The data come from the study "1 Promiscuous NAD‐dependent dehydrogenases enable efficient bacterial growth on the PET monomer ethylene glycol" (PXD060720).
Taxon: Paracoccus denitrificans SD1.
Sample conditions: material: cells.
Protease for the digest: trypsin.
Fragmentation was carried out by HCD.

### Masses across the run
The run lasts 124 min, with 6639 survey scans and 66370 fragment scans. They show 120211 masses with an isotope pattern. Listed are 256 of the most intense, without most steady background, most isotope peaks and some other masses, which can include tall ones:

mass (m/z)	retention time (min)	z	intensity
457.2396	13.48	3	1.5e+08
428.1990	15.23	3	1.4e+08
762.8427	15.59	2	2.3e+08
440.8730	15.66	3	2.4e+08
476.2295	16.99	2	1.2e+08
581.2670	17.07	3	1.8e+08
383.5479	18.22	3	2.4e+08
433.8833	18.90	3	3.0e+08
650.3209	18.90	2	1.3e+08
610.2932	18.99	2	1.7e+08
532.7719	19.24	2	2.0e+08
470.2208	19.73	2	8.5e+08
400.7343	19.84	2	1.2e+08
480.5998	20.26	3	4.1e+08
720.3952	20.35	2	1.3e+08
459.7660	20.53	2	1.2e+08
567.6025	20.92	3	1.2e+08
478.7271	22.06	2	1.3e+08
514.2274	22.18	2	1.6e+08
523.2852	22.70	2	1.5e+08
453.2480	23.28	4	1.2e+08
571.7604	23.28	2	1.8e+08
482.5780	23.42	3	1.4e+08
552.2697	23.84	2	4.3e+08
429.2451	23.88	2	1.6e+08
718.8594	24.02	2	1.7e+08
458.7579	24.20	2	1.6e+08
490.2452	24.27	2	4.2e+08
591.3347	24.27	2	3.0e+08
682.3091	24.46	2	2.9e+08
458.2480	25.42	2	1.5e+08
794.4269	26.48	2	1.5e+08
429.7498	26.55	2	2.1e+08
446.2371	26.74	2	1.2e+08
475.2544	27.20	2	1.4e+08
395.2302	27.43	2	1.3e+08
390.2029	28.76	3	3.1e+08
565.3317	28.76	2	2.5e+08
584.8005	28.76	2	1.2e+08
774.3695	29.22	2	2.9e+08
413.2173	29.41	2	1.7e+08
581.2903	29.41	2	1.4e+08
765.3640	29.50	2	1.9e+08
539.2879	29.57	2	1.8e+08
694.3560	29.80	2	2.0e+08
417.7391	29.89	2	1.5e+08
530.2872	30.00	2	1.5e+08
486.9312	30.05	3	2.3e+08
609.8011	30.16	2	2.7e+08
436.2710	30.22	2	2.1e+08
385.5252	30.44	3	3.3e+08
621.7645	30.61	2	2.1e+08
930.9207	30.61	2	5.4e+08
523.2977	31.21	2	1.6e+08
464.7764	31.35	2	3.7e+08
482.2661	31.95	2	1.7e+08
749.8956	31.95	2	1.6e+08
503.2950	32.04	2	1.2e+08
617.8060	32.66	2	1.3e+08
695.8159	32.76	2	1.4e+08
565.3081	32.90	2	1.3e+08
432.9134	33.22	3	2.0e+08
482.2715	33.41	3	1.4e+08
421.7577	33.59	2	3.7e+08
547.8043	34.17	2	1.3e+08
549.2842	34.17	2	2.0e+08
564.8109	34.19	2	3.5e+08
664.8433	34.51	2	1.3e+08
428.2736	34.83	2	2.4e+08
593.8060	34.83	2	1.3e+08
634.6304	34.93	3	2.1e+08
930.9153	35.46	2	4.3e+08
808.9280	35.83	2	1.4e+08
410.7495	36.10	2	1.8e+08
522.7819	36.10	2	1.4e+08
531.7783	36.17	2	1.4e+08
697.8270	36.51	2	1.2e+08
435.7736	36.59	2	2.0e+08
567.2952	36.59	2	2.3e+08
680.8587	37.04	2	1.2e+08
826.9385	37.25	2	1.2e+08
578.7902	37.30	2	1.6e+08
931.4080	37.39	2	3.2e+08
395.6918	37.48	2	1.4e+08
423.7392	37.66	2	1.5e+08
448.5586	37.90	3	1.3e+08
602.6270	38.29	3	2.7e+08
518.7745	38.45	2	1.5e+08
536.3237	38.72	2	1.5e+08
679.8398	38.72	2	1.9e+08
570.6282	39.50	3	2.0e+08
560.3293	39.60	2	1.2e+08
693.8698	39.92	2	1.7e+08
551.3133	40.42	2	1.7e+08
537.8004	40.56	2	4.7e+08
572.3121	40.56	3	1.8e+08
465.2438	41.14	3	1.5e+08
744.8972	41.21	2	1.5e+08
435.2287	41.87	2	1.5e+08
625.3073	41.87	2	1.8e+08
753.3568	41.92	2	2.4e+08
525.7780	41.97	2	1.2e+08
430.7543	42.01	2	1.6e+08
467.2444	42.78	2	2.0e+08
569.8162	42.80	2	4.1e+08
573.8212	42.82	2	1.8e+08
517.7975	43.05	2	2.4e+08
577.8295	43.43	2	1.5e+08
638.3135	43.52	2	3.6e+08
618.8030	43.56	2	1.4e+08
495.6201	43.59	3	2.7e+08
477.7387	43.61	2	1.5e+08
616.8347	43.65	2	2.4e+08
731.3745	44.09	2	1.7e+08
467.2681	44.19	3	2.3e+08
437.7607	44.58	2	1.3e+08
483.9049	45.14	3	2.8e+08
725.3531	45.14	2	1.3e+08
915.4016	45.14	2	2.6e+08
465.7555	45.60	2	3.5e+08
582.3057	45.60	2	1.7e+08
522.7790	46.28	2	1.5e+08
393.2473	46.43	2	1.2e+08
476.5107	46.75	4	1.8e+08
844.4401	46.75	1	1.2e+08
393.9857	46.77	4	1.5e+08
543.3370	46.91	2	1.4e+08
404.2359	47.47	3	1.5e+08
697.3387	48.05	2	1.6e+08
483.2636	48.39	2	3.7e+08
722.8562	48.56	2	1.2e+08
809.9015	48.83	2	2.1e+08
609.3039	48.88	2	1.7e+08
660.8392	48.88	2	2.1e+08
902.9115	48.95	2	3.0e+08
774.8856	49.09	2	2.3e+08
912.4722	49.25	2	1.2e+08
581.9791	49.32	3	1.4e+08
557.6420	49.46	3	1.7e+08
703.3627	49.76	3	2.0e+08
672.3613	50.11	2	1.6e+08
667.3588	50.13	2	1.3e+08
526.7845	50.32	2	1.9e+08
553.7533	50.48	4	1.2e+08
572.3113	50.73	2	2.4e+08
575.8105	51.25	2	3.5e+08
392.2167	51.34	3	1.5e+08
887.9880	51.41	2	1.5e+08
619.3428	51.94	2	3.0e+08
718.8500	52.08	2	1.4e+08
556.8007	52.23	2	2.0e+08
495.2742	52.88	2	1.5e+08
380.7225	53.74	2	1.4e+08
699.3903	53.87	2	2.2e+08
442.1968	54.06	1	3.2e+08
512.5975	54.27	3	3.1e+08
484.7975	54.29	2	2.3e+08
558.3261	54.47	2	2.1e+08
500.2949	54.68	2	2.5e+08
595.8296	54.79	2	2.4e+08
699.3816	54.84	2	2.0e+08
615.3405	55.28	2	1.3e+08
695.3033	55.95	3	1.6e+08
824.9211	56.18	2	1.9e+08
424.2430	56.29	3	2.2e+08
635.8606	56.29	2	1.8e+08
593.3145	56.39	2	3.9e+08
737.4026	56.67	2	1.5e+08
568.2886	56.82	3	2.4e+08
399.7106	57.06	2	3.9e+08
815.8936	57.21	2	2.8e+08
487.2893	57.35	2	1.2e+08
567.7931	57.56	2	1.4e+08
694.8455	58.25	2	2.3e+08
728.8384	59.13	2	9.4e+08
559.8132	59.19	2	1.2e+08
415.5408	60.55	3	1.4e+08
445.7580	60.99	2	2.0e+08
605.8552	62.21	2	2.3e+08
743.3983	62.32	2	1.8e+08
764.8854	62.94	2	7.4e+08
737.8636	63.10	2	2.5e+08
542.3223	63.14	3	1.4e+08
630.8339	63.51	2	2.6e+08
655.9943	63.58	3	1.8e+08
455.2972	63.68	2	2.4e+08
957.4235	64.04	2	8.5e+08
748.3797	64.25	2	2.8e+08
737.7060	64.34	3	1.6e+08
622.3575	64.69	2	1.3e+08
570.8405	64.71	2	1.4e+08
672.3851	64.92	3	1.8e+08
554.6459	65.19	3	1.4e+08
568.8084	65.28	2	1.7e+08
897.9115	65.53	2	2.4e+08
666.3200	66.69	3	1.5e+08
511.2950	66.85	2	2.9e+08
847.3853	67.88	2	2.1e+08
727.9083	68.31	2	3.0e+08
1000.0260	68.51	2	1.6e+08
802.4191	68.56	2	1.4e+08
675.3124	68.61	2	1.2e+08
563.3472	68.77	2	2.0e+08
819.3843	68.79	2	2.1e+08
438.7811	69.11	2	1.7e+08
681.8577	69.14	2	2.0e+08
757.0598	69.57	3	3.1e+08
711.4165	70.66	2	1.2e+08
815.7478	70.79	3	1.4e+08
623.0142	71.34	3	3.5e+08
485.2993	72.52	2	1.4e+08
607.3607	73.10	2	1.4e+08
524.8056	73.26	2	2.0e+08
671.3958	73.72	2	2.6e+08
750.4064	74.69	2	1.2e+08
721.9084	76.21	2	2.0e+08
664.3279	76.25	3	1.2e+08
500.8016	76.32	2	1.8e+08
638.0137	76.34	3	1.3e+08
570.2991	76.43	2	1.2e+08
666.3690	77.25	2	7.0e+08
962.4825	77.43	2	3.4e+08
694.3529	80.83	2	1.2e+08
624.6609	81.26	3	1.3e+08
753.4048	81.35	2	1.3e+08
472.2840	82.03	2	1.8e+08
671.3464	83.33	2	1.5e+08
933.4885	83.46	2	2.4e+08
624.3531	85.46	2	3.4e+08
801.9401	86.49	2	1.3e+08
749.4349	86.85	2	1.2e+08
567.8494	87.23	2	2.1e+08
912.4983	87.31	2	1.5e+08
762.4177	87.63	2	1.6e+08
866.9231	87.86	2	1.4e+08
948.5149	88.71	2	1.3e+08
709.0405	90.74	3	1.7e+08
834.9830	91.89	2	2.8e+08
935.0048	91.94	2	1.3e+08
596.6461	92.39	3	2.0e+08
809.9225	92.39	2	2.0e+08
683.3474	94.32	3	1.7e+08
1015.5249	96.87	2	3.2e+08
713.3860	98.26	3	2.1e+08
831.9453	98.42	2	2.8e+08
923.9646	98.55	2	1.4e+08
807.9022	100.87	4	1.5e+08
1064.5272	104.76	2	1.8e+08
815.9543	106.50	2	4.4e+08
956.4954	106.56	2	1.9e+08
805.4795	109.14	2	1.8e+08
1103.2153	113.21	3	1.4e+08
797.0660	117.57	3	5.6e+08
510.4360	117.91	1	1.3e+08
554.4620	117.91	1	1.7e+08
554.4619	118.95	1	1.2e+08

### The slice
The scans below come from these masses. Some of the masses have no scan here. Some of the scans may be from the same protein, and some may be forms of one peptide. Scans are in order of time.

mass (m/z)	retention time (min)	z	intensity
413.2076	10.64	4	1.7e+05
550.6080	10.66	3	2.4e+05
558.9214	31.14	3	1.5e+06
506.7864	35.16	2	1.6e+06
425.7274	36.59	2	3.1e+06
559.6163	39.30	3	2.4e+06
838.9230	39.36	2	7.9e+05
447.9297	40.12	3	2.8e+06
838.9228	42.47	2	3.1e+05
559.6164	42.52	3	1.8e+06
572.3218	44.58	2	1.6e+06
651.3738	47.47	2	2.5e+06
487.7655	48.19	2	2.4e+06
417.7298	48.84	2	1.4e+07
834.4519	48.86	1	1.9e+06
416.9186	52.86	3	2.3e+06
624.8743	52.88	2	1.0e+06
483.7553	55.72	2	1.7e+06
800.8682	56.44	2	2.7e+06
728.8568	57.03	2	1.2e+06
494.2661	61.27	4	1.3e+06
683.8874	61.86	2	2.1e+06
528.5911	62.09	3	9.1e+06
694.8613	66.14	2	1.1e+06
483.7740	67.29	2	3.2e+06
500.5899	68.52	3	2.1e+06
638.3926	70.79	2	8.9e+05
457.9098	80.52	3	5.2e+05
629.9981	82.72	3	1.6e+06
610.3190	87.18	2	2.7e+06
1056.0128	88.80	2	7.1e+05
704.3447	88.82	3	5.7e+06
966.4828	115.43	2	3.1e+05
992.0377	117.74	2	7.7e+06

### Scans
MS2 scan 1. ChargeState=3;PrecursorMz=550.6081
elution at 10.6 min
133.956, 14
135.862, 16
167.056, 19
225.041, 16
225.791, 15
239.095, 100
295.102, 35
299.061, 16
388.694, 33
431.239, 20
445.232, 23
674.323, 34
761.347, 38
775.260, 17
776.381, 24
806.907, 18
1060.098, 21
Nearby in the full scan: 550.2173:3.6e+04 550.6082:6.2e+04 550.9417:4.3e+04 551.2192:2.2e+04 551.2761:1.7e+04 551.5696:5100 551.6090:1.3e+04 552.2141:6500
Putative peptide: ADHRPAQLSGGEQQR - probable, 90%
From: ABC transporter related protein (Pden_1839, A1B342)
Explained peaks: 761.347 is y7, 674.323 is y6, 388.694 is b7 2+, 776.381 is b7, 445.232 is b8 2+, 431.239 is y3

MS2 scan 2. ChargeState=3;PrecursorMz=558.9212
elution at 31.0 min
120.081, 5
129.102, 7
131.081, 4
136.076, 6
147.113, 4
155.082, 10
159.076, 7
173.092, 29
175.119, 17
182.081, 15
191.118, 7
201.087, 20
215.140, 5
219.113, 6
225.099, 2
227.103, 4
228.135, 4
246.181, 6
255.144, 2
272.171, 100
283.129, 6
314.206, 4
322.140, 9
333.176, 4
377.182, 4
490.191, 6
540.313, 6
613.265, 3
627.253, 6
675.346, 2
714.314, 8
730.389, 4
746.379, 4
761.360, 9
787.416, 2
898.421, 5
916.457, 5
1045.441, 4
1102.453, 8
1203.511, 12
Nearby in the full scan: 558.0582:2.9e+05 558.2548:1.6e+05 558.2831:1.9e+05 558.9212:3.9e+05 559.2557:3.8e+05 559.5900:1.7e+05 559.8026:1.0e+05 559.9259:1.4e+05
Putative peptide: no reliable match

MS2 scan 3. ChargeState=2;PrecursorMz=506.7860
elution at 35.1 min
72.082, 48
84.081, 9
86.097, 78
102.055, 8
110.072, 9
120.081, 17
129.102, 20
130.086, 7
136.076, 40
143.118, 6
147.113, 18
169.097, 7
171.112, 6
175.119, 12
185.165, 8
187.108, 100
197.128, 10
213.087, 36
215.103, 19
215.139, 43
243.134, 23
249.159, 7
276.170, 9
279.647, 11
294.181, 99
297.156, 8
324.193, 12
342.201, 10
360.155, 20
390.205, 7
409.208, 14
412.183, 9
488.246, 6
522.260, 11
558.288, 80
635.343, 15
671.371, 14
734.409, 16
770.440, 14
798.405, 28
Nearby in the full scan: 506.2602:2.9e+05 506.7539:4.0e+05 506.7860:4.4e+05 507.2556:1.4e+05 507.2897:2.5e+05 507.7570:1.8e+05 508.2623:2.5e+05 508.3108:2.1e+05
Putative peptide: EIVIPAGADK - confident, 99%
From: NADH-quinone oxidoreductase subunit H (nuoH, A1B487) (or a close relative)
Explained peaks: 558.288 is y6, 86.097 is imm(L/I), 72.082 is imm(V), 215.139 is a2, 243.134 is b2, 129.102 is y1-H2O, 147.113 is y1, 770.440 is y8, 671.371 is y7, 324.193 is b3-H2O, 279.647 is y6 2+, 342.201 is b3, 412.183 is int(PAGAD), 84.081 is imm(K-NH3), 102.055 is a1, 297.156 is int(PAGA), 169.097 is int(PA), 130.086 is y1-NH3

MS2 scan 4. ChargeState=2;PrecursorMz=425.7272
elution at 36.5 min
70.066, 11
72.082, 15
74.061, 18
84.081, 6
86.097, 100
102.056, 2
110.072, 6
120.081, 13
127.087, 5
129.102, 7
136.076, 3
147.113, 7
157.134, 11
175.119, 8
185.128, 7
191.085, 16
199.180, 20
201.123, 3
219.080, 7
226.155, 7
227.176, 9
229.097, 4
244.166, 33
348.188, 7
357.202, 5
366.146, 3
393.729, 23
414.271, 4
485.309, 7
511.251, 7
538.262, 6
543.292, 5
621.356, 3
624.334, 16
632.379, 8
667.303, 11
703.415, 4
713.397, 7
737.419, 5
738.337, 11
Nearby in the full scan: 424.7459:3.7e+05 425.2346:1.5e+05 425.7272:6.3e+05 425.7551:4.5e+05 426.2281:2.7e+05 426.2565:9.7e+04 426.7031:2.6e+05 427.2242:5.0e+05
Putative peptide: M[Oxidation]AFAGLPK - confident, 99%
From: Cytochrome c-552 (cycM, P54820)
Explained peaks: 86.097 is imm(L/I), 244.166 is y2, 393.729 is precursor-CH4SO 2+, 191.085 is a2, 120.081 is imm(F), 70.066 is imm(P), 632.379 is y6, 485.309 is y5, 219.080 is b2, 226.155 is y2-H2O, 129.102 is y1-H2O, 147.113 is y1, 84.081 is imm(K-NH3), 543.292 is b6-CH4SO, 414.271 is y4, 703.415 is y7, 366.146 is b3
Probably mixed in: ILLYGGSK [z=2] - 227.176 is b2, 348.188 is y4, 511.251 is y5, 624.334 is y6, 737.419 is y7

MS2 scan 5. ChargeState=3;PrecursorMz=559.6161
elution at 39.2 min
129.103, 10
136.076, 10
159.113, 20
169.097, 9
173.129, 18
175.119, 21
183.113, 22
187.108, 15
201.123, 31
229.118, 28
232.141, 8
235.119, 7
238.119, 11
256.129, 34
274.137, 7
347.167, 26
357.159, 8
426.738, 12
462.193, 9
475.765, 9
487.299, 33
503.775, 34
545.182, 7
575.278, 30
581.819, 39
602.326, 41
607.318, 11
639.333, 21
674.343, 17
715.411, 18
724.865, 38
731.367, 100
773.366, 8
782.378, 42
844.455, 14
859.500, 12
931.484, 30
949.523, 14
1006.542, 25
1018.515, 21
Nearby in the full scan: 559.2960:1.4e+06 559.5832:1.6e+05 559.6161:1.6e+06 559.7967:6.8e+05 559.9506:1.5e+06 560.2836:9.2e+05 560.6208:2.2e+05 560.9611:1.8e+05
Putative peptide: LDGNDGVGPHLN[Deamidated]GVVGR - confident, 99%
From: Cytochrome c-552 (cycM, P54820)
Explained peaks: 782.378 is y16 2+, 602.326 is y6, 581.819 is y12 2+, 724.865 is y15 2+, 503.775 is y10 2+, 487.299 is y5, 201.123 is a2, 229.118 is b2, 1006.542 is y10, 175.119 is y1, 639.333 is y13 2+, 715.411 is y7, 949.523 is y9, 426.738 is y8 2+, 232.141 is y2, 773.366 is y16-H2O 2+, 235.119 is int(PH)

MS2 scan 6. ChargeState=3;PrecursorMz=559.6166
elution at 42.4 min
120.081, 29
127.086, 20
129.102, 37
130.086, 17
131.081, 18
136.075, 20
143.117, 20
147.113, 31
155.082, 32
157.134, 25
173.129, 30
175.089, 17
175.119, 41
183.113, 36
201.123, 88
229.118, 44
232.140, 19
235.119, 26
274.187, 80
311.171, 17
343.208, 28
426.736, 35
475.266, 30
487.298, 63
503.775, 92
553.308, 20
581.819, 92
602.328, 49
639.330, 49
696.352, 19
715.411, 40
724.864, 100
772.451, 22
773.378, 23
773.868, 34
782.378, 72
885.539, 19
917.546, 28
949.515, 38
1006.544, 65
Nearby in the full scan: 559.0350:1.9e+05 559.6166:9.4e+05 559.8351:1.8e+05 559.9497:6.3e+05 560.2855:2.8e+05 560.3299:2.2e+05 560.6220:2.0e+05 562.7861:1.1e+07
The same precursor as scan 5, but 3 min later. Recurring here: that scan's y8 2+, y9, y10, y10 2+, y12 2+, y13 2+, y15 2+ and y16 2+.
Putative peptide: LDGNDGVGPHLN[Deamidated]GVVGR - confident, 99%
From: Cytochrome c-552 (cycM, P54820)
Explained peaks: 724.864 is y15 2+, 581.819 is y12 2+, 503.775 is y10 2+, 201.123 is a2, 782.378 is y16 2+, 1006.544 is y10, 487.298 is y5, 639.330 is y13 2+, 602.328 is y6, 229.118 is b2, 175.119 is y1, 715.411 is y7, 949.515 is y9, 426.736 is y8 2+, 773.868 is y16-NH3 2+, 155.082 is int(GP), 475.266 is y9 2+, 235.119 is int(PH), 773.378 is y16-H2O 2+, 553.308 is y11 2+, 127.086 is int(GP-CO), 696.352 is y14 2+, 232.140 is y2, 311.171 is int(GVGP)

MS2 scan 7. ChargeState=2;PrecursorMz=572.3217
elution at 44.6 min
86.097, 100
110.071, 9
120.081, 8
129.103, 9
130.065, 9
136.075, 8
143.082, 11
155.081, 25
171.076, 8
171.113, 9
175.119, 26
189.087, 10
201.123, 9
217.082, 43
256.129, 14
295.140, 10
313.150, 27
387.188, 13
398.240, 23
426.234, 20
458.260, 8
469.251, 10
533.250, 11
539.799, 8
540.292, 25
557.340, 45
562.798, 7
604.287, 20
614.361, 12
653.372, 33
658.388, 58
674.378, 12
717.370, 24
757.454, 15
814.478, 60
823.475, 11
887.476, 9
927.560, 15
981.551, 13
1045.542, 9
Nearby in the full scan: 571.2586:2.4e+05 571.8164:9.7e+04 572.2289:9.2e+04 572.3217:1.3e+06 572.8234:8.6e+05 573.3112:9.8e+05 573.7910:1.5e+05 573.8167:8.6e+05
Putative peptide: TDLGVTPTALR - confident, 99%
From: FAS1-like dehydratase domain-containing protein (Pden_0194, A1AYG6)
Explained peaks: 86.097 is imm(L/I), 814.478 is y8, 658.388 is y6, 557.340 is y5, 217.082 is b2, 175.119 is y1, 757.454 is y7, 927.560 is y9, 387.188 is b4, 189.087 is a2, 171.113 is int(LG), 201.123 is int(VT)

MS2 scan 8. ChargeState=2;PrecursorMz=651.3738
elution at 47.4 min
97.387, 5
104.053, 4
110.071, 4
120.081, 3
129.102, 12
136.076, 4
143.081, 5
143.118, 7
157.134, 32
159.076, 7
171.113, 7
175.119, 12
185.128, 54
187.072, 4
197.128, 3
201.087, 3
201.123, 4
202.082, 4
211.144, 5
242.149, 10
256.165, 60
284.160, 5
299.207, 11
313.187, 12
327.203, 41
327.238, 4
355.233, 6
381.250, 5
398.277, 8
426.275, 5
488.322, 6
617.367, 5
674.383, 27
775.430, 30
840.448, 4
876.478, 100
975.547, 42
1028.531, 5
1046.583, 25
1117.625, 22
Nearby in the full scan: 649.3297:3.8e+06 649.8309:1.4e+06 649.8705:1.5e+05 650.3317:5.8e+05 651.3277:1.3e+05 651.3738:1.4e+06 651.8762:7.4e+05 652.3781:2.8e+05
Putative peptide: ALAAVTTGETVIR - confident, 99%
From: Protein nucleotidyltransferase YdiU (ydiU, A1B9D0)
Explained peaks: 876.478 is y8, 256.165 is b3, 185.128 is b2, 975.547 is y9, 327.203 is b4, 157.134 is a2, 775.430 is y7, 674.383 is y6, 1046.583 is y10, 1117.625 is y11, 175.119 is y1, 299.207 is a4, 242.149 is int(AAV), 398.277 is a5, 171.113 is int(AV), 159.076 is int(TG), 143.118 is int(AV-CO), 488.322 is y4, 355.233 is int(LAAV), 617.367 is y5, 143.081 is int(AA), 426.275 is b5, 187.072 is int(GE), 201.123 is int(VT)

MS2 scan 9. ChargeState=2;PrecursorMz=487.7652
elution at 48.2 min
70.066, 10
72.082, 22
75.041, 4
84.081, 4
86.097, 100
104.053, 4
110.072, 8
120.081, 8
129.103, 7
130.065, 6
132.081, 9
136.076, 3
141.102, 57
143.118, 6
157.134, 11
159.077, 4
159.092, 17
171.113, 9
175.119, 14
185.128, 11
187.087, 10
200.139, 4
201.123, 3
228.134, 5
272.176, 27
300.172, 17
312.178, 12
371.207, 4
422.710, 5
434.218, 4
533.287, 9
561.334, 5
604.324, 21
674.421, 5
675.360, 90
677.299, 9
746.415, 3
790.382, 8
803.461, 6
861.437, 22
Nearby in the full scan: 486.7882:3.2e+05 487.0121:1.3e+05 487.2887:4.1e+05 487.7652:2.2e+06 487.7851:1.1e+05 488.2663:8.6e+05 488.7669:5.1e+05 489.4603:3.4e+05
Putative peptide: IWAAVQMR - confident, 99%
From: NADH-quinone oxidoreductase subunit H (nuoH, A1B487) (or a close relative)
Explained peaks: 86.097 is imm(L/I), 675.360 is y6, 272.176 is a2, 861.437 is y7, 72.082 is imm(V), 604.324 is y5, 300.172 is b2, 159.092 is imm(W), 175.119 is y1, 171.113 is int(AV), 533.287 is y4, 143.118 is int(AV-CO), 422.710 is y7-NH3 2+, 228.134 is int(VQ), 200.139 is int(VQ-CO), 434.218 is y3, 371.207 is b3, 104.053 is imm(M)

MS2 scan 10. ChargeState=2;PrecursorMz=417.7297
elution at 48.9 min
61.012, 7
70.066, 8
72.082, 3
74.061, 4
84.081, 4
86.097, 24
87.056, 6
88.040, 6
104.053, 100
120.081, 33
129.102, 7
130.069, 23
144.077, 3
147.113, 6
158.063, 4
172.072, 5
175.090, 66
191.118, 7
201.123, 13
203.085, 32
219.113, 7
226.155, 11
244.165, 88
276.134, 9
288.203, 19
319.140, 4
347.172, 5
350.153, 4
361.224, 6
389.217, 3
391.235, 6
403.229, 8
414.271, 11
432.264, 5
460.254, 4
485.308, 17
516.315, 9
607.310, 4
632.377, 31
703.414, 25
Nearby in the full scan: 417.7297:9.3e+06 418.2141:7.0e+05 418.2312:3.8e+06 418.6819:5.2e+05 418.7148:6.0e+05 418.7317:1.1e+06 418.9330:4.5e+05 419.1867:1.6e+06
Compared with scan 4, this peptide measures about 16.00 Da lighter. Shared peaks include that scan's y1, y2, y4, y5, y6 and y7. Moved by the same mass: that scan's b2 to 203.085, b3 to 350.153.
Putative peptide: MAFAGLPK - confident, 99%
From: Cytochrome c-552 (cycM, P54820)
Explained peaks: 104.053 is imm(M), 244.165 is y2, 175.090 is a2, 120.081 is imm(F), 203.085 is b2, 632.377 is y6, 703.414 is y7, 86.097 is imm(L/I), 485.308 is y5, 414.271 is y4, 226.155 is y2-H2O, 276.134 is int(FAG), 70.066 is imm(P), 129.102 is y1-H2O, 191.118 is int(AF-CO), 219.113 is int(AF), 147.113 is y1, 347.172 is int(AFAG), 350.153 is b3, 84.081 is imm(K-NH3), 389.217 is int(FAGL)

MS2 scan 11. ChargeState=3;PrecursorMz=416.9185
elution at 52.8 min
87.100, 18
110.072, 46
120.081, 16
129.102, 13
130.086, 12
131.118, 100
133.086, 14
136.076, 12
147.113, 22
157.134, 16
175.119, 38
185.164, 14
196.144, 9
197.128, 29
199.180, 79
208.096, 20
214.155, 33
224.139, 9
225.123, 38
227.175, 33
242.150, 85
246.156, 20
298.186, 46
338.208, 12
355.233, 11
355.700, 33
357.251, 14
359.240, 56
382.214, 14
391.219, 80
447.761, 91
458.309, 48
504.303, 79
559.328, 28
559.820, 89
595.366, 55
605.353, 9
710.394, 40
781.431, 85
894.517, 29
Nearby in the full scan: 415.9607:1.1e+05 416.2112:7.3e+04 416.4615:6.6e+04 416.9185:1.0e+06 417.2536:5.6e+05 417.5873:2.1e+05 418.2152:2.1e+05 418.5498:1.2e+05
Putative peptide: LQLLADHVIAR - confident, 99%
From: Protein nucleotidyltransferase YdiU (ydiU, A1B9D0)
Explained peaks: 447.761 is y8 2+, 559.820 is y10-NH3 2+, 242.150 is b2, 781.431 is y7, 391.219 is y7 2+, 504.303 is y9 2+, 199.180 is int(LL-CO), 359.240 is y3, 595.366 is y5, 458.309 is y4, 298.186 is y5 2+, 110.072 is imm(H), 710.394 is y6, 175.119 is y1, 225.123 is b2-NH3, 227.175 is int(LL), 355.700 is y6 2+, 214.155 is a2, 894.517 is y8, 559.328 is y10-H2O 2+, 246.156 is y2, 382.214 is y7-H2O 2+, 338.208 is b3-NH3, 355.233 is b3, 224.139 is b2-H2O

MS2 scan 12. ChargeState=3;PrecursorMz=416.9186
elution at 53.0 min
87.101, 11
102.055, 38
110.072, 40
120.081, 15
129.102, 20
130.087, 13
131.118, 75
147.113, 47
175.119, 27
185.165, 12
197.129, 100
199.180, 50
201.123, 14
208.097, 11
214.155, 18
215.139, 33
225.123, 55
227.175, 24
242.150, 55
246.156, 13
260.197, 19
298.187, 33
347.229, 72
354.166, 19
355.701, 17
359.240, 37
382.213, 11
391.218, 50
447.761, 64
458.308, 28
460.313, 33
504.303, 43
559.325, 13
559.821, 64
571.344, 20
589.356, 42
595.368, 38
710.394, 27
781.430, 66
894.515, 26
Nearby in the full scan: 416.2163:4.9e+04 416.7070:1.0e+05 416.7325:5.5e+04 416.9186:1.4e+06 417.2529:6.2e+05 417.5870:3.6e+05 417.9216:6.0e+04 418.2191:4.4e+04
Same precursor as scan 11 and at about the same time. Recurring here: that scan's y5 2+, y6, y6 2+, y7, y7 2+, y8, y8 2+ and y9 2+.
Putative peptide: LQLLADHVIAR - confident, 99%
From: Protein nucleotidyltransferase YdiU (ydiU, A1B9D0)
Explained peaks: 781.430 is y7, 447.761 is y8 2+, 559.821 is y10-NH3 2+, 225.123 is b2-NH3, 242.150 is b2, 199.180 is int(LL-CO), 391.218 is y7 2+, 504.303 is y9 2+, 110.072 is imm(H), 595.368 is y5, 359.240 is y3, 298.187 is y5 2+, 458.308 is y4, 710.394 is y6, 175.119 is y1, 894.515 is y8, 227.175 is int(LL), 214.155 is a2, 355.701 is y6 2+, 246.156 is y2, 559.325 is y10-H2O 2+, 382.213 is y7-H2O 2+

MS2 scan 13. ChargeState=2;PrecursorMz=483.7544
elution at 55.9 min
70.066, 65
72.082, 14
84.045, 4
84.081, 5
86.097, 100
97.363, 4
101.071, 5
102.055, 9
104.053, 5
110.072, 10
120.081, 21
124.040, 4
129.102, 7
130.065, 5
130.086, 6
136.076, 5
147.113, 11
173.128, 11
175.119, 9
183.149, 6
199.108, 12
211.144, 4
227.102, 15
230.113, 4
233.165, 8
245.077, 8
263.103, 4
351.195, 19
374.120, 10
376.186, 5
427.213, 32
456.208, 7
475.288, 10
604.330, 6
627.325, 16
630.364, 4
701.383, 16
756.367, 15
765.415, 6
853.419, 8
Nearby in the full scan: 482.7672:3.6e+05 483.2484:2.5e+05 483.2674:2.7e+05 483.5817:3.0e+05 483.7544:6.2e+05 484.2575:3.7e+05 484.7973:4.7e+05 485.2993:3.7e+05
Putative peptide: LPEGFFTR - confident, 98%
From: Protein nucleotidyltransferase YdiU (ydiU, A1B9D0)
Explained peaks: 86.097 is imm(L/I), 70.066 is imm(P), 427.213 is y7 2+, 120.081 is imm(F), 627.325 is y5, 227.102 is int(PE), 756.367 is y6, 199.108 is int(PE-CO), 102.055 is imm(E), 175.119 is y1, 853.419 is y7, 183.149 is a2, 84.045 is imm(E-H2O), 211.144 is b2

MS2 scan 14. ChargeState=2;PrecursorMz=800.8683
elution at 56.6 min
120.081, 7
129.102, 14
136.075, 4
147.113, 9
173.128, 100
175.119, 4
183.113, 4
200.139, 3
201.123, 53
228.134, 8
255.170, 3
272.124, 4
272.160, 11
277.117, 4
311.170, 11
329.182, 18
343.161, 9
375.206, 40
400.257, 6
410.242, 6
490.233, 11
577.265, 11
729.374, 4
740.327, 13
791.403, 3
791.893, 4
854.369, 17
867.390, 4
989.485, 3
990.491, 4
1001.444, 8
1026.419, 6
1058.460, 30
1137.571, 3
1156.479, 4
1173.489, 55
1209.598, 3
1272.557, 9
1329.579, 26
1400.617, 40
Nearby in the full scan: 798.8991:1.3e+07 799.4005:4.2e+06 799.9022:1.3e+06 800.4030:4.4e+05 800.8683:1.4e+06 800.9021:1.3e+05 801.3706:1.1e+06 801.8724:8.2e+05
Putative peptide: TVAGVDGFNYSDPMK - confident, 99%
From: Cytochrome c-552 (cycM, P54820)
Explained peaks: 173.128 is a2, 1173.489 is y10, 201.123 is b2, 1400.617 is y13, 375.206 is y3, 1058.460 is y9, 1329.579 is y12, 329.182 is b4, 854.369 is y7, 129.102 is y1-H2O, 740.327 is y6, 272.160 is b3, 490.233 is y4, 577.265 is y5, 311.170 is b4-H2O, 343.161 is int(AGVD), 1272.557 is y11, 147.113 is y1, 228.134 is int(VAG), 1001.444 is y8, 120.081 is imm(F), 410.242 is b5-H2O, 183.113 is b2-H2O, 272.124 is int(GVD), 136.075 is imm(Y)

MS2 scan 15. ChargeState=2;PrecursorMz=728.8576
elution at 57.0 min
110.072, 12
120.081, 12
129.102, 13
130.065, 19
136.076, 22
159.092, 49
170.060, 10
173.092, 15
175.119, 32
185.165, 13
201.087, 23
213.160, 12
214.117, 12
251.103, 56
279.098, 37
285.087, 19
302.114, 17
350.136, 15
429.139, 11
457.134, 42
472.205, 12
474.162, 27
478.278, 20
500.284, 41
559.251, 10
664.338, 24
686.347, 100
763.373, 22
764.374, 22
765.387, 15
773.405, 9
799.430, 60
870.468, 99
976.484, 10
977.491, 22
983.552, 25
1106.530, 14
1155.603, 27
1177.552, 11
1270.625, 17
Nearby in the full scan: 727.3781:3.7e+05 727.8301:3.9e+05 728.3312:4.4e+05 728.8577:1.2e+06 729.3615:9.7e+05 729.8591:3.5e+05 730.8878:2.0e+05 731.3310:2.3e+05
Putative peptide: WDGDIAIGEPVER - confident, 99%
From: FAS1-like dehydratase domain-containing protein (Pden_0194, A1AYG6)
Explained peaks: 686.347 is y6, 870.468 is y8, 799.430 is y7, 159.092 is imm(W), 500.284 is y4, 175.119 is y1, 1155.603 is y11, 474.162 is b4, 983.552 is y9, 1270.625 is y12, 302.114 is b2

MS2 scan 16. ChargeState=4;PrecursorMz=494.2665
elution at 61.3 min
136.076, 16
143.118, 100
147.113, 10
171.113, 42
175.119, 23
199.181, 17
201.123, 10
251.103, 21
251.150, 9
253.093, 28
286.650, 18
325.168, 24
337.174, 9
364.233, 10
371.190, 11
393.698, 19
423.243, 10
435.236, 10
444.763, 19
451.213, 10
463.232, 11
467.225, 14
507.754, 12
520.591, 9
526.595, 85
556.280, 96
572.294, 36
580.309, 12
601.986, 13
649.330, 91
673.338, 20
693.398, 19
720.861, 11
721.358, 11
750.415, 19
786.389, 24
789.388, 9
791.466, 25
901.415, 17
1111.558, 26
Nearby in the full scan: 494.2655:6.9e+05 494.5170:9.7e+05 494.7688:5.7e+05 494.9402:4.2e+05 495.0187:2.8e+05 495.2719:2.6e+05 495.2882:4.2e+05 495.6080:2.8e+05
Putative peptide: AVLIHDTIPLDHPEFTR - confident, 99%
From: Glycosyl transferase, group 1 (Pden_2295, A1B4E2)
Explained peaks: 143.118 is a2, 556.280 is y9 2+, 649.330 is y5, 526.595 is y13 3+, 171.113 is b2, 253.093 is int(HD), 1111.558 is y9, 325.168 is y5 2+, 786.389 is y6, 175.119 is y1, 750.415 is b7, 393.698 is y6 2+, 901.415 is y7, 467.225 is int(IHDT), 601.986 is y15 3+, 507.754 is y8 2+, 721.358 is y12 2+ 13C, 371.190 is y9 3+, 463.232 is int(PLDH), 720.861 is y12 2+, 451.213 is y7 2+, 364.233 is int(LIH), 789.388 is y13 2+, 251.150 is int(IH)

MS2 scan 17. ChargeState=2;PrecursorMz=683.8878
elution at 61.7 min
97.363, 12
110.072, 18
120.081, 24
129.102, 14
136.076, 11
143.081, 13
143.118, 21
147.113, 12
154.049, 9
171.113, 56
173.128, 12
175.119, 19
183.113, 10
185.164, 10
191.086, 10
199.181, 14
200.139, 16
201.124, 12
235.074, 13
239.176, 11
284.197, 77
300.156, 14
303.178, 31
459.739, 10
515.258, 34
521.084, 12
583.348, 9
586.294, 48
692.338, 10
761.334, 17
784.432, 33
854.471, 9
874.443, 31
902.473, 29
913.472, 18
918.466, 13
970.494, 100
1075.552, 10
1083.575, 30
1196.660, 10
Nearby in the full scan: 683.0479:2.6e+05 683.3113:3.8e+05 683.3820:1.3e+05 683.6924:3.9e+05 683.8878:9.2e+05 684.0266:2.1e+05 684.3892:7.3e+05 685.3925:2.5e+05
Putative peptide: AVLLGEVVAPDGAR - confident, 99%
From: Protein nucleotidyltransferase YdiU (ydiU, A1B9D0)
Explained peaks: 970.494 is y10, 284.197 is b3, 171.113 is b2, 586.294 is y6, 515.258 is y5, 784.432 is y8, 303.178 is y3, 1083.575 is y11, 143.118 is a2, 175.119 is y1, 913.472 is y9, 300.156 is int(LGE), 1196.660 is y12, 583.348 is b6

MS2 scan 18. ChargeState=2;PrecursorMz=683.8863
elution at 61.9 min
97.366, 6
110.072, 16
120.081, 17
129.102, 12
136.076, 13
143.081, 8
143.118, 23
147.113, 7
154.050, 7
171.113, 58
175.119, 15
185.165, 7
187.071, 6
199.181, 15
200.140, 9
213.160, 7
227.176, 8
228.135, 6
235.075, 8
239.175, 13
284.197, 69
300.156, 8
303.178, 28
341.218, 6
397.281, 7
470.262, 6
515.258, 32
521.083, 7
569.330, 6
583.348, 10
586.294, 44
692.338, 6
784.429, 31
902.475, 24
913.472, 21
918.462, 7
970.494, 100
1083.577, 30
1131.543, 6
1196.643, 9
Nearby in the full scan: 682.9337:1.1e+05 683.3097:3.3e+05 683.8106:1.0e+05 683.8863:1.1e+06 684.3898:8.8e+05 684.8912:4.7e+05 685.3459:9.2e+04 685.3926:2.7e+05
The same precursor as scan 17 and at about the same time. The peaks in common include that scan's y1, y3, y5, y6, y8, y9, y10 and y11.
Putative peptide: AVLLGEVVAPDGAR - confident, 99%
From: Protein nucleotidyltransferase YdiU (ydiU, A1B9D0)
Explained peaks: 970.494 is y10, 284.197 is b3, 171.113 is b2, 586.294 is y6, 515.258 is y5, 784.429 is y8, 1083.577 is y11, 303.178 is y3, 143.118 is a2, 913.472 is y9, 175.119 is y1, 199.181 is int(LL-CO), 583.348 is b6, 300.156 is int(LGE), 227.176 is int(LL), 185.165 is int(VL-CO), 397.281 is b4, 213.160 is int(VL), 187.071 is int(GE)

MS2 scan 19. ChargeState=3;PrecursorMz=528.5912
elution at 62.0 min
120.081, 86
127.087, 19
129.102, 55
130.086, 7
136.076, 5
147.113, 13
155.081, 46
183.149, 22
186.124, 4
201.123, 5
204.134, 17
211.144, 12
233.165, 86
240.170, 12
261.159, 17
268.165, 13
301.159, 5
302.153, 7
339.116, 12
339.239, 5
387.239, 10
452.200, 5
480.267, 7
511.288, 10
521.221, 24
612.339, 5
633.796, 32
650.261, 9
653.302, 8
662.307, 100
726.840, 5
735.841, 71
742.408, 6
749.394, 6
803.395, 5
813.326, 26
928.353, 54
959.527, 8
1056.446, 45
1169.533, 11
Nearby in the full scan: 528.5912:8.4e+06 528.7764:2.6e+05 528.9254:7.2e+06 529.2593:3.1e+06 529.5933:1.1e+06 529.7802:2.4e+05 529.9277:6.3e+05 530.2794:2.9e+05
Putative peptide: unassigned

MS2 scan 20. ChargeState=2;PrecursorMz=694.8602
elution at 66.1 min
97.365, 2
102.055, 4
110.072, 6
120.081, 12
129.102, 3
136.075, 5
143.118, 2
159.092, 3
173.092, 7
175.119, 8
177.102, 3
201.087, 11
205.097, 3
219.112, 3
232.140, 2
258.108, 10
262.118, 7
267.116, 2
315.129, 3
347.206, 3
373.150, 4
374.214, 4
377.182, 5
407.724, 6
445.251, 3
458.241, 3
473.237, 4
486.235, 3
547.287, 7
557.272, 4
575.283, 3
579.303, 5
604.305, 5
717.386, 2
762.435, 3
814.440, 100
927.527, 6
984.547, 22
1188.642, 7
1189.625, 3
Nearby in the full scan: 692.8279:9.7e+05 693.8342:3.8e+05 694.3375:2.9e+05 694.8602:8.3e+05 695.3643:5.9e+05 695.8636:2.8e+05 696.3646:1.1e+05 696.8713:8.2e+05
Putative peptide: AEGFGLPLTEAAGR - confident, 99%
From: Glycosyl transferase, group 1 (Pden_2295, A1B4E2)
Explained peaks: 814.440 is y8, 984.547 is y10, 120.081 is imm(F), 201.087 is b2, 258.108 is b3, 175.119 is y1, 547.287 is a6, 173.092 is a2, 1188.642 is y12, 262.118 is int(GFG), 407.724 is y8 2+, 927.527 is y9, 604.305 is y6, 557.272 is b6-H2O, 102.055 is imm(E), 374.214 is y4, 486.235 is y5-NH3, 177.102 is int(GF-CO), 205.097 is int(GF), 575.283 is b6, 717.386 is y7, 232.140 is y2

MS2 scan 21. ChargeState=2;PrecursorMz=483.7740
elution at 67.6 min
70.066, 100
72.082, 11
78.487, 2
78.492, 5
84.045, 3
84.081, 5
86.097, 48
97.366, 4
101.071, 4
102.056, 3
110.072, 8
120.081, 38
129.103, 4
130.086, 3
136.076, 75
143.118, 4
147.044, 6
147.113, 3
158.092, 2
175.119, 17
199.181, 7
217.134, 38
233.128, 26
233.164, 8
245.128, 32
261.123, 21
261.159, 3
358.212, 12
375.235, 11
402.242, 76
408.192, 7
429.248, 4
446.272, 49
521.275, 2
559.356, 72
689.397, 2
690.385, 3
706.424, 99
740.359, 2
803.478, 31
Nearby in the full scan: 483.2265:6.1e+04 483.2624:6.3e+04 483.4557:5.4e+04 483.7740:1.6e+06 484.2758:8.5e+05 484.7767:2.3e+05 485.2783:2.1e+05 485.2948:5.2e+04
Putative peptide: YPFLASLR - confident, 99%
From: NADH-quinone oxidoreductase subunit H (nuoH, A1B487) (or a close relative)
Explained peaks: 70.066 is imm(P), 706.424 is y6, 402.242 is y7 2+, 136.076 is imm(Y), 559.356 is y5, 446.272 is y4, 86.097 is imm(L/I), 120.081 is imm(F), 217.134 is int(PF-CO), 245.128 is int(PF), 803.478 is y7, 233.128 is a2, 261.123 is b2, 175.119 is y1, 358.212 is y3-NH3, 375.235 is y3, 233.164 is int(FL-CO), 408.192 is b3, 429.248 is y4-NH3, 261.159 is int(FL), 158.092 is y1-NH3, 689.397 is y6-NH3, 521.275 is b4

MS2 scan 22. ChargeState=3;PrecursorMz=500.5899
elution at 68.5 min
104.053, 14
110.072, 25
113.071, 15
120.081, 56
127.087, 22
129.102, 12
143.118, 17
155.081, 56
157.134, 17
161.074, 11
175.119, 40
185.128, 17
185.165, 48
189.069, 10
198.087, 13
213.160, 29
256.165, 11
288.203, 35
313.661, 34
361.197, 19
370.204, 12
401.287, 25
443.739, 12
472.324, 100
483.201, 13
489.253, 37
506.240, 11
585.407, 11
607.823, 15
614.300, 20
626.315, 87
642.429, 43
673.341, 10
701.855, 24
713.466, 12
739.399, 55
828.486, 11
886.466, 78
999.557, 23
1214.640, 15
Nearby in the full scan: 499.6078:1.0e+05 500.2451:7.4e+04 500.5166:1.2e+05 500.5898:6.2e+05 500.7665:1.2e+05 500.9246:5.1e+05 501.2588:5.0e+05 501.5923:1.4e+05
Putative peptide: no reliable match

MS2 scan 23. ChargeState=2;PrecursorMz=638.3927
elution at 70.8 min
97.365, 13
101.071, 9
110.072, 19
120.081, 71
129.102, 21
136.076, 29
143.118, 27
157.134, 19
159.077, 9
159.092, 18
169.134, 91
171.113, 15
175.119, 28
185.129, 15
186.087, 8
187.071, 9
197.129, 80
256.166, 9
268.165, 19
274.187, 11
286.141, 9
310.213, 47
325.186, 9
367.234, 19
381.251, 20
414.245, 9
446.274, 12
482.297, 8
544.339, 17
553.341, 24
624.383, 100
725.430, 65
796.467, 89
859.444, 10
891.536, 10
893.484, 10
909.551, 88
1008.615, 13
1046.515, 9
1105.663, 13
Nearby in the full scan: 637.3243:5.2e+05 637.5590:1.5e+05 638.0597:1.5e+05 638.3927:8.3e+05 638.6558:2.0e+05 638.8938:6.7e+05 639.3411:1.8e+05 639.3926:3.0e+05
Putative peptide: GIPVLATPLPAAR - confident, 99%
From: Glycosyl transferase, group 1 (Pden_2295, A1B4E2)
Explained peaks: 624.383 is y6, 169.134 is int(PV-CO), 796.467 is y8, 909.551 is y9, 197.129 is int(PV), 725.430 is y7, 310.213 is int(IPV), 175.119 is y1, 143.118 is a2, 553.341 is y11 2+, 381.251 is int(PVLA), 268.165 is b3, 157.134 is int(LA-CO), 367.234 is b4, 544.339 is y11-H2O 2+, 185.129 is int(LA), 171.113 is b2, 1008.615 is y10, 1105.663 is y11, 446.274 is y9-H2O 2+, 891.536 is y9-H2O, 414.245 is y4, 482.297 is int(PVLAT)

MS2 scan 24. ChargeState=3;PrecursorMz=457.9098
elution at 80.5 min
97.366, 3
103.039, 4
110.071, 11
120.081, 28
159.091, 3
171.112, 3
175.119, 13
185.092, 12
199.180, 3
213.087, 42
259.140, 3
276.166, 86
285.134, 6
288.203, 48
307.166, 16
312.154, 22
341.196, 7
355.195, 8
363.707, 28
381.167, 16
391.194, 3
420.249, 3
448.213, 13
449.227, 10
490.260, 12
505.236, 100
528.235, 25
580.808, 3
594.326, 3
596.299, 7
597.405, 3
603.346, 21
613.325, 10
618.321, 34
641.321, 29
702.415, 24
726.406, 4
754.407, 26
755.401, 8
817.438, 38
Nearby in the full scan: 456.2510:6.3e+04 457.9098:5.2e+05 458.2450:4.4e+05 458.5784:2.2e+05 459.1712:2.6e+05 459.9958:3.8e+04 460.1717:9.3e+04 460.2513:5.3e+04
Putative peptide: GWHFILLGGDTR - confident, 99%
From: FAS1-like dehydratase domain-containing protein (Pden_0194, A1AYG6)
Explained peaks: 505.236 is y5, 276.166 is y2, 618.321 is y6, 641.321 is b5, 120.081 is imm(F), 754.407 is b6, 528.235 is b4, 312.154 is b5-H2O 2+, 381.167 is b3, 448.213 is y4, 175.119 is y1, 110.071 is imm(H), 613.325 is a5, 285.134 is int(HF), 726.406 is a6, 391.194 is y3, 159.091 is imm(W), 259.140 is y2-NH3, 171.112 is int(LG)

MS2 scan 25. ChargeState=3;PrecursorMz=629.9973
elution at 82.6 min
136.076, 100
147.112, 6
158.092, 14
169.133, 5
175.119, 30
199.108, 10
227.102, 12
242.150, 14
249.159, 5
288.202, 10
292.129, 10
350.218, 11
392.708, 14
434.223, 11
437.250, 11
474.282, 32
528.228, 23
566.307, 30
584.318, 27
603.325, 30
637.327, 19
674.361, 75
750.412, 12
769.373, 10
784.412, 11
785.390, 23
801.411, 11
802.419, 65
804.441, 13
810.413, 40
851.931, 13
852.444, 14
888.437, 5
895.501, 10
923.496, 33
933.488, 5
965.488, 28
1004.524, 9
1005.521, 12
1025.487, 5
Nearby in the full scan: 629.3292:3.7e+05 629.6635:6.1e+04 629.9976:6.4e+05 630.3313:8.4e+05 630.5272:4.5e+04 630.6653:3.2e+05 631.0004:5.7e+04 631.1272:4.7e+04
Putative peptide: IVHSFPELYQAEWLR - confident, 99%
From: Protein nucleotidyltransferase YdiU (ydiU, A1B9D0)
Explained peaks: 136.076 is imm(Y), 674.361 is y5, 802.419 is y6, 810.413 is b7, 923.496 is b8, 474.282 is y3, 603.325 is y4, 175.119 is y1, 566.307 is b5-H2O, 965.488 is y7, 584.318 is b5, 785.390 is y6-NH3, 392.708 is y6-H2O 2+, 158.092 is y1-NH3, 227.102 is int(PE), 784.412 is y6-H2O, 350.218 is b3, 437.250 is b4, 895.501 is a8, 288.202 is y2, 292.129 is int(YQ), 199.108 is int(PE-CO)
Probably mixed in: IQPVTDDIAESLGLSEAK [z=3] - 147.112 is y1, 242.150 is b2, 434.223 is y4, 769.373 is b7, 804.441 is y8, 933.488 is y9, 1004.524 is y10

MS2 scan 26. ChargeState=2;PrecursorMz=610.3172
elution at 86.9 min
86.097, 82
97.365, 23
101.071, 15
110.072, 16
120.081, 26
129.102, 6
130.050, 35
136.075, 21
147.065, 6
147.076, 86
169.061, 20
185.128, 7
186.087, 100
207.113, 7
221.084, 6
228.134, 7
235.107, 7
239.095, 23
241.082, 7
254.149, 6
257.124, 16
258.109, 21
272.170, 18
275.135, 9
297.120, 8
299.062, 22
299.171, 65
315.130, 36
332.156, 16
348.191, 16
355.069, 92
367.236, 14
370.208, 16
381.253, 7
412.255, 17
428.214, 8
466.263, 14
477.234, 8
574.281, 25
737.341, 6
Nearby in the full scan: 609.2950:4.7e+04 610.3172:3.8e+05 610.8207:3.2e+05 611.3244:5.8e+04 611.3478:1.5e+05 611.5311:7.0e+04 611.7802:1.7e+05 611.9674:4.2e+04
Putative peptide: ANLIAYLEGQQ - confident, 99%
From: Cytochrome c-552 (cycM, P54820)
Explained peaks: 186.087 is b2, 147.076 is y1, 86.097 is imm(L/I), 299.171 is b3, 315.130 is y3-NH3, 130.050 is y1-NH3, 574.281 is y5, 258.109 is y2-NH3, 136.075 is imm(Y), 169.061 is b2-NH3, 412.255 is b4, 257.124 is y2-H2O, 348.191 is int(IAY), 332.156 is y3, 101.071 is imm(Q), 466.263 is b5-NH3, 275.135 is y2, 477.234 is int(AYLE), 428.214 is int(LEGQ), 235.107 is int(AY), 228.134 is int(NL), 185.128 is int(IA), 207.113 is int(AY-CO), 737.341 is y6

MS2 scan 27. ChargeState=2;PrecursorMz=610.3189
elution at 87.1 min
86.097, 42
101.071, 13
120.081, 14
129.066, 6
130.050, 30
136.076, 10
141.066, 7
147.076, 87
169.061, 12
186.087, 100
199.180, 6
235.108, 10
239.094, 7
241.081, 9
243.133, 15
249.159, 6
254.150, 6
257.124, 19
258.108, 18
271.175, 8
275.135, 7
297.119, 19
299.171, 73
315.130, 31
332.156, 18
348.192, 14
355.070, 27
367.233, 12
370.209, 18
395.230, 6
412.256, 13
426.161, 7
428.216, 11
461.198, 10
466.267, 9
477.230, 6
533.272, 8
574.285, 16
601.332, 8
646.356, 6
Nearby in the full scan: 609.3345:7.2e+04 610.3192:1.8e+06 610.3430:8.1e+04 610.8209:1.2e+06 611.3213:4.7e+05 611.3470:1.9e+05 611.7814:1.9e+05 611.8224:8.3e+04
Same precursor as scan 26 and at about the same time. Shared peaks include scan 26's b2, b3, b4, y1, y2, y3 and y5.
Putative peptide: ANLIAYLEGQQ - confident, 99%
From: Cytochrome c-552 (cycM, P54820)
Explained peaks: 186.087 is b2, 147.076 is y1, 299.171 is b3, 86.097 is imm(L/I), 315.130 is y3-NH3, 130.050 is y1-NH3, 257.124 is y2-H2O, 258.108 is y2-NH3, 332.156 is y3, 574.285 is y5, 243.133 is int(LE), 348.192 is int(IAY), 412.256 is b4, 101.071 is imm(Q), 169.061 is b2-NH3, 428.216 is int(LEGQ), 136.076 is imm(Y), 235.108 is int(AY), 461.198 is y4, 466.267 is b5-NH3, 271.175 is a3, 275.135 is y2, 646.356 is b6, 395.230 is b4-NH3, 129.066 is y1-H2O

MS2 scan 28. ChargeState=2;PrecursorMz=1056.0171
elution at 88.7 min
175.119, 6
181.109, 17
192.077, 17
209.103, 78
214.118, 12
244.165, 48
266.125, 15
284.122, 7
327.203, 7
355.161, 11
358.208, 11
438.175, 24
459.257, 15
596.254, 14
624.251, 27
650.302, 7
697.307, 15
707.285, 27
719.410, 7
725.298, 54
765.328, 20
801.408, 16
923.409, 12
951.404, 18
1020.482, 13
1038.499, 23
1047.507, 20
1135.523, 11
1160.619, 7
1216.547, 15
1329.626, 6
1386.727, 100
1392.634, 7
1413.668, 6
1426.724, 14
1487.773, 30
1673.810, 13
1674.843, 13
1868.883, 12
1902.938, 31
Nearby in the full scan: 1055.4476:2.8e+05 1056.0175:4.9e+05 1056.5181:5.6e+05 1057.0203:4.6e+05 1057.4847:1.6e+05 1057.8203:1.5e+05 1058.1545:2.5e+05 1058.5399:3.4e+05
Putative peptide: AHGGDWTPEALQEFLTNPK - confident, 99%
From: Cytochrome c-552 (cycM, P54820)
Explained peaks: 1386.727 is y12, 209.103 is b2, 725.298 is b7, 244.165 is y2, 1902.938 is y17, 1487.773 is y13, 624.251 is b6, 707.285 is b7-H2O, 438.175 is b5, 1047.507 is precursor-NH3 2+, 951.404 is b9, 181.109 is a2, 266.125 is b3, 459.257 is y4, 697.307 is a7, 596.254 is a6, 1020.482 is y18 2+, 358.208 is y3, 1135.523 is b11, 719.410 is y6, 1160.619 is y10, 1392.634 is b13

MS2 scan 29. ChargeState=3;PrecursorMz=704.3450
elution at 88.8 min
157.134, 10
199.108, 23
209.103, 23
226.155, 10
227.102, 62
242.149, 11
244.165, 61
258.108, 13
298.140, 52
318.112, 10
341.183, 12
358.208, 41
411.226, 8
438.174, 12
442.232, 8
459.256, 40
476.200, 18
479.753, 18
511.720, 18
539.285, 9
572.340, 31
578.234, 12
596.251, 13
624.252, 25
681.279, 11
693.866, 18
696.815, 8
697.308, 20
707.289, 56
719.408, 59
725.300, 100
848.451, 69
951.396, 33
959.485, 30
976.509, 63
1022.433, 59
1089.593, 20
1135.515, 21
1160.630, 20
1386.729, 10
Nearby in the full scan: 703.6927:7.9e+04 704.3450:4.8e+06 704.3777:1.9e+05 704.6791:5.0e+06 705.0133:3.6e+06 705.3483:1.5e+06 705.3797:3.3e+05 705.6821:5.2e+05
The same neutral mass as scan 28, at another charge and at about the same time. The peaks in common include that scan's b9, b11, y2, y3, y4, y6, y10 and y12.
Putative peptide: AHGGDWTPEALQEFLTNPK - confident, 99%
From: Cytochrome c-552 (cycM, P54820)
Explained peaks: 725.300 is b7, 848.451 is y7, 976.509 is y8, 227.102 is int(PE), 244.165 is y2, 719.408 is y6, 1022.433 is b10, 707.289 is b7-H2O, 298.140 is int(PEA), 358.208 is y3, 459.256 is y4, 951.396 is b9, 572.340 is y5, 959.485 is y8-NH3, 624.252 is b6, 199.108 is int(TP), 209.103 is b2, 1135.515 is b11, 1160.630 is y10, 697.308 is a7, 1089.593 is y9, 511.720 is b10 2+, 693.866 is y12 2+, 476.200 is b9 2+, 479.753 is y8-H2O 2+, 258.108 is int(QE), 438.174 is b5, 341.183 is y3-NH3, 242.149 is int(LQ), 1386.729 is y12, 226.155 is y2-H2O, 539.285 is int(PEALQ), 442.232 is y4-NH3, 411.226 is int(PEAL), 696.815 is b13 2+

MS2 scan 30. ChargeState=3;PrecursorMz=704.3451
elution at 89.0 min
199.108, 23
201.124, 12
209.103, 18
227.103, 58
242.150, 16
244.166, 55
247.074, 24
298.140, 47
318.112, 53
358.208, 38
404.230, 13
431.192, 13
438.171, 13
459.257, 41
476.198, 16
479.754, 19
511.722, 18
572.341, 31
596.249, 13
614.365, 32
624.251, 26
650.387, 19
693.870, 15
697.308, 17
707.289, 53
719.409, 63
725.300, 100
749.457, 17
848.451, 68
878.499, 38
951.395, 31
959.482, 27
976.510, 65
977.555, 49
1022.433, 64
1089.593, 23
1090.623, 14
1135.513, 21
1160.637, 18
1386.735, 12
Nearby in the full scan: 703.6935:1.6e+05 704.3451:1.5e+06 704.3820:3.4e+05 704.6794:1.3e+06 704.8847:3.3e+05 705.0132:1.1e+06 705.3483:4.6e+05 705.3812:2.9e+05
Same precursor as scan 29 and at about the same time. Recurring here: scan 29's y5, y6, y7, y8, y9, y10, y12 and y12 2+.
Putative peptide: AHGGDWTPEALQEFLTNPK - confident, 99%
From: Cytochrome c-552 (cycM, P54820)
Explained peaks: 725.300 is b7, 848.451 is y7, 976.510 is y8, 1022.433 is b10, 719.409 is y6, 227.103 is int(PE), 244.166 is y2, 707.289 is b7-H2O, 298.140 is int(PEA), 459.257 is y4, 358.208 is y3, 951.395 is b9, 572.341 is y5, 959.482 is y8-NH3, 624.251 is b6, 199.108 is int(TP), 1089.593 is y9, 1135.513 is b11, 479.754 is y8-H2O 2+, 209.103 is b2, 511.722 is b10 2+, 1160.637 is y10, 697.308 is a7, 476.198 is b9 2+, 242.150 is int(LQ), 693.870 is y12 2+, 438.171 is b5, 1386.735 is y12

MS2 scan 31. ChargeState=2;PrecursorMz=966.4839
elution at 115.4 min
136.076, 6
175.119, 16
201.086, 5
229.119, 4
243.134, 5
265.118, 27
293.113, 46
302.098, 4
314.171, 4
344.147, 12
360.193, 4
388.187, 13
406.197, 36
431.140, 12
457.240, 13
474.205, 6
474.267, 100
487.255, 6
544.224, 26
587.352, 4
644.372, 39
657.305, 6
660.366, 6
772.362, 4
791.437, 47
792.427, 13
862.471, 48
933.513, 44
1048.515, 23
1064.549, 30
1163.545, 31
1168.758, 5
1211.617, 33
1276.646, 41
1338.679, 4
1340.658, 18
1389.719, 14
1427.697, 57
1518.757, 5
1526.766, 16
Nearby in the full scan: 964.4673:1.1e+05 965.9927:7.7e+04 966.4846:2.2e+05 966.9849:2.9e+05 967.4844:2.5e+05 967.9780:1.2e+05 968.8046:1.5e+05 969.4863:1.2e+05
Putative peptide: EYLVSEFMAAFGIPTTR - confident, 99%
From: Protein nucleotidyltransferase YdiU (ydiU, A1B9D0)
Explained peaks: 474.267 is y4, 1427.697 is y13, 862.471 is y8, 791.437 is y7, 293.113 is b2, 933.513 is y9, 644.372 is y6, 406.197 is b3, 1211.617 is y11, 1064.549 is y10, 265.118 is a2, 1340.658 is y12, 175.119 is y1, 1526.766 is y14, 388.187 is b3-H2O, 457.240 is y4-NH3, 487.255 is b4-H2O, 136.076 is imm(Y), 587.352 is y5, 360.193 is y3-NH3

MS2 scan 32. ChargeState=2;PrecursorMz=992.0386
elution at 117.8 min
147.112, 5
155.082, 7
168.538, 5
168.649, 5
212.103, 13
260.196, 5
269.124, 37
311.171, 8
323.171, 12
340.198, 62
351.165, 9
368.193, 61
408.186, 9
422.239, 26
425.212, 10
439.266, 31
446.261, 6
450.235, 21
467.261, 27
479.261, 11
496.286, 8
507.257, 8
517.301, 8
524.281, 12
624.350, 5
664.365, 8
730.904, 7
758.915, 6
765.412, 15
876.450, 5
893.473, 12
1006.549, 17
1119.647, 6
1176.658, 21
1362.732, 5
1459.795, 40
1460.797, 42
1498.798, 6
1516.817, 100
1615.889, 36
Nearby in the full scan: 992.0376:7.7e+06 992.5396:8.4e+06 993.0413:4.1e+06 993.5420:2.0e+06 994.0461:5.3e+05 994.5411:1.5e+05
Putative peptide: GPNVVGPWGLLQTFADALK - confident, 99%
From: NADH-quinone oxidoreductase subunit H (nuoH, A1B487) (or a close relative)
Explained peaks: 1516.817 is y14, 340.198 is a4, 368.193 is b4, 1460.797 is y13 13C, 1459.795 is y13, 269.124 is b3, 1615.889 is y15, 439.266 is a5, 467.261 is b5, 450.235 is b5-NH3, 1176.658 is y11, 1006.549 is y9, 765.412 is y7, 212.103 is int(PN), 524.281 is b6, 893.473 is y8, 351.165 is b4-NH3, 507.257 is b6-NH3, 664.365 is y6, 496.286 is a6, 517.301 is y5, 311.171 is int(PNV), 155.082 is b2, 1119.647 is y10, 758.915 is y14 2+, 446.261 is y4, 1498.798 is y14-H2O, 876.450 is y8-NH3, 260.196 is y2, 147.112 is y1, 1362.732 is y12

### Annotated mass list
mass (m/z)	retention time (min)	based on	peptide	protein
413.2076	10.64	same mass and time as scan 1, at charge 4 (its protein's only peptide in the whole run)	ADHRPAQLSGGEQQR	ABC transporter related protein (A1B342) (rests on one peptide)
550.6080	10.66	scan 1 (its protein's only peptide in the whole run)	ADHRPAQLSGGEQQR	ABC transporter related protein (A1B342) (rests on one peptide)
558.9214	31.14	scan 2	unassigned	-
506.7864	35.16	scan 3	EIVIPAGADK	nuoH (or a close relative)
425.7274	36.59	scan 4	M[Oxidation]AFAGLPK	cycM
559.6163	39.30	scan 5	LDGNDGVGPHLN[Deamidated]GVVGR	cycM
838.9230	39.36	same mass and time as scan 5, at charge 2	LDGNDGVGPHLN[Deamidated]GVVGR	cycM
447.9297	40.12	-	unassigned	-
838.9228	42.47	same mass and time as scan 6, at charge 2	LDGNDGVGPHLN[Deamidated]GVVGR	cycM
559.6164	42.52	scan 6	LDGNDGVGPHLN[Deamidated]GVVGR	cycM
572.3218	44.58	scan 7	TDLGVTPTALR	FAS1-like dehydratase domain-containing protein (A1AYG6)
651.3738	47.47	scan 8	ALAAVTTGETVIR	ydiU
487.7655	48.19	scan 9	IWAAVQMR	nuoH (or a close relative)
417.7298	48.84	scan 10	MAFAGLPK	cycM
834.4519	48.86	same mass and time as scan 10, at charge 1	MAFAGLPK	cycM
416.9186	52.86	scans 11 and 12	LQLLADHVIAR	ydiU
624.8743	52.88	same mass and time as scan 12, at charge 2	LQLLADHVIAR	ydiU
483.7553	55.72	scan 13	LPEGFFTR	ydiU
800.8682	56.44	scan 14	TVAGVDGFNYSDPMK	cycM
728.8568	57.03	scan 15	WDGDIAIGEPVER	FAS1-like dehydratase domain-containing protein (A1AYG6)
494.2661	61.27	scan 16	AVLIHDTIPLDHPEFTR	Glycosyl transferase, group 1 (A1B4E2)
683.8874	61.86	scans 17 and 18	AVLLGEVVAPDGAR	ydiU
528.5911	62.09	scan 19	unassigned	-
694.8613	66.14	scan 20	AEGFGLPLTEAAGR	Glycosyl transferase, group 1 (A1B4E2)
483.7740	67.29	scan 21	YPFLASLR	nuoH (or a close relative)
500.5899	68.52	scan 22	unassigned	-
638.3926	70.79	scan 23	GIPVLATPLPAAR	Glycosyl transferase, group 1 (A1B4E2)
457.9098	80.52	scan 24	GWHFILLGGDTR	FAS1-like dehydratase domain-containing protein (A1AYG6)
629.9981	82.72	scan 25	IVHSFPELYQAEWLR	ydiU
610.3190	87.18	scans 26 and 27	ANLIAYLEGQQ	cycM
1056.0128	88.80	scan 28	AHGGDWTPEALQEFLTNPK	cycM
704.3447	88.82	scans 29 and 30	AHGGDWTPEALQEFLTNPK	cycM
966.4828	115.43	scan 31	EYLVSEFMAAFGIPTTR	ydiU
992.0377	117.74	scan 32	GPNVVGPWGLLQTFADALK	nuoH (or a close relative)

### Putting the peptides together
- Scans 3, 9, 21 and 32: 4 peptides of NADH-quinone oxidoreductase subunit H (nuoH, A1B487). These scans cover residues 40-47, 49-67, 72-81 and 142-149 of its 345 residues. Each could also come from a close relative.
- Scans 4, 5, 6, 10, 14, 26, 27, 28, 29 and 30: 5 peptides of Cytochrome c-552 (cycM, P54820). These scans cover residues 96-146, 154-161 and 166-176 of its 176 residues.
- Scans 7, 15 and 24: 3 peptides of FAS1-like dehydratase domain-containing protein (Pden_0194, A1AYG6). These scans cover residues 44-55, 88-100 and 221-231 of its 274 residues.
- Scans 8, 11, 12, 13, 17, 18, 25 and 31: 6 peptides of Protein nucleotidyltransferase YdiU (ydiU, A1B9D0). These scans cover residues 11-18, 89-102, 131-160, 194-204 and 315-329 of its 471 residues.
- Scans 16, 20 and 23: 3 peptides of Glycosyl transferase, group 1 (Pden_2295, A1B4E2). These scans cover residues 147-163 and 322-348 of its 412 residues.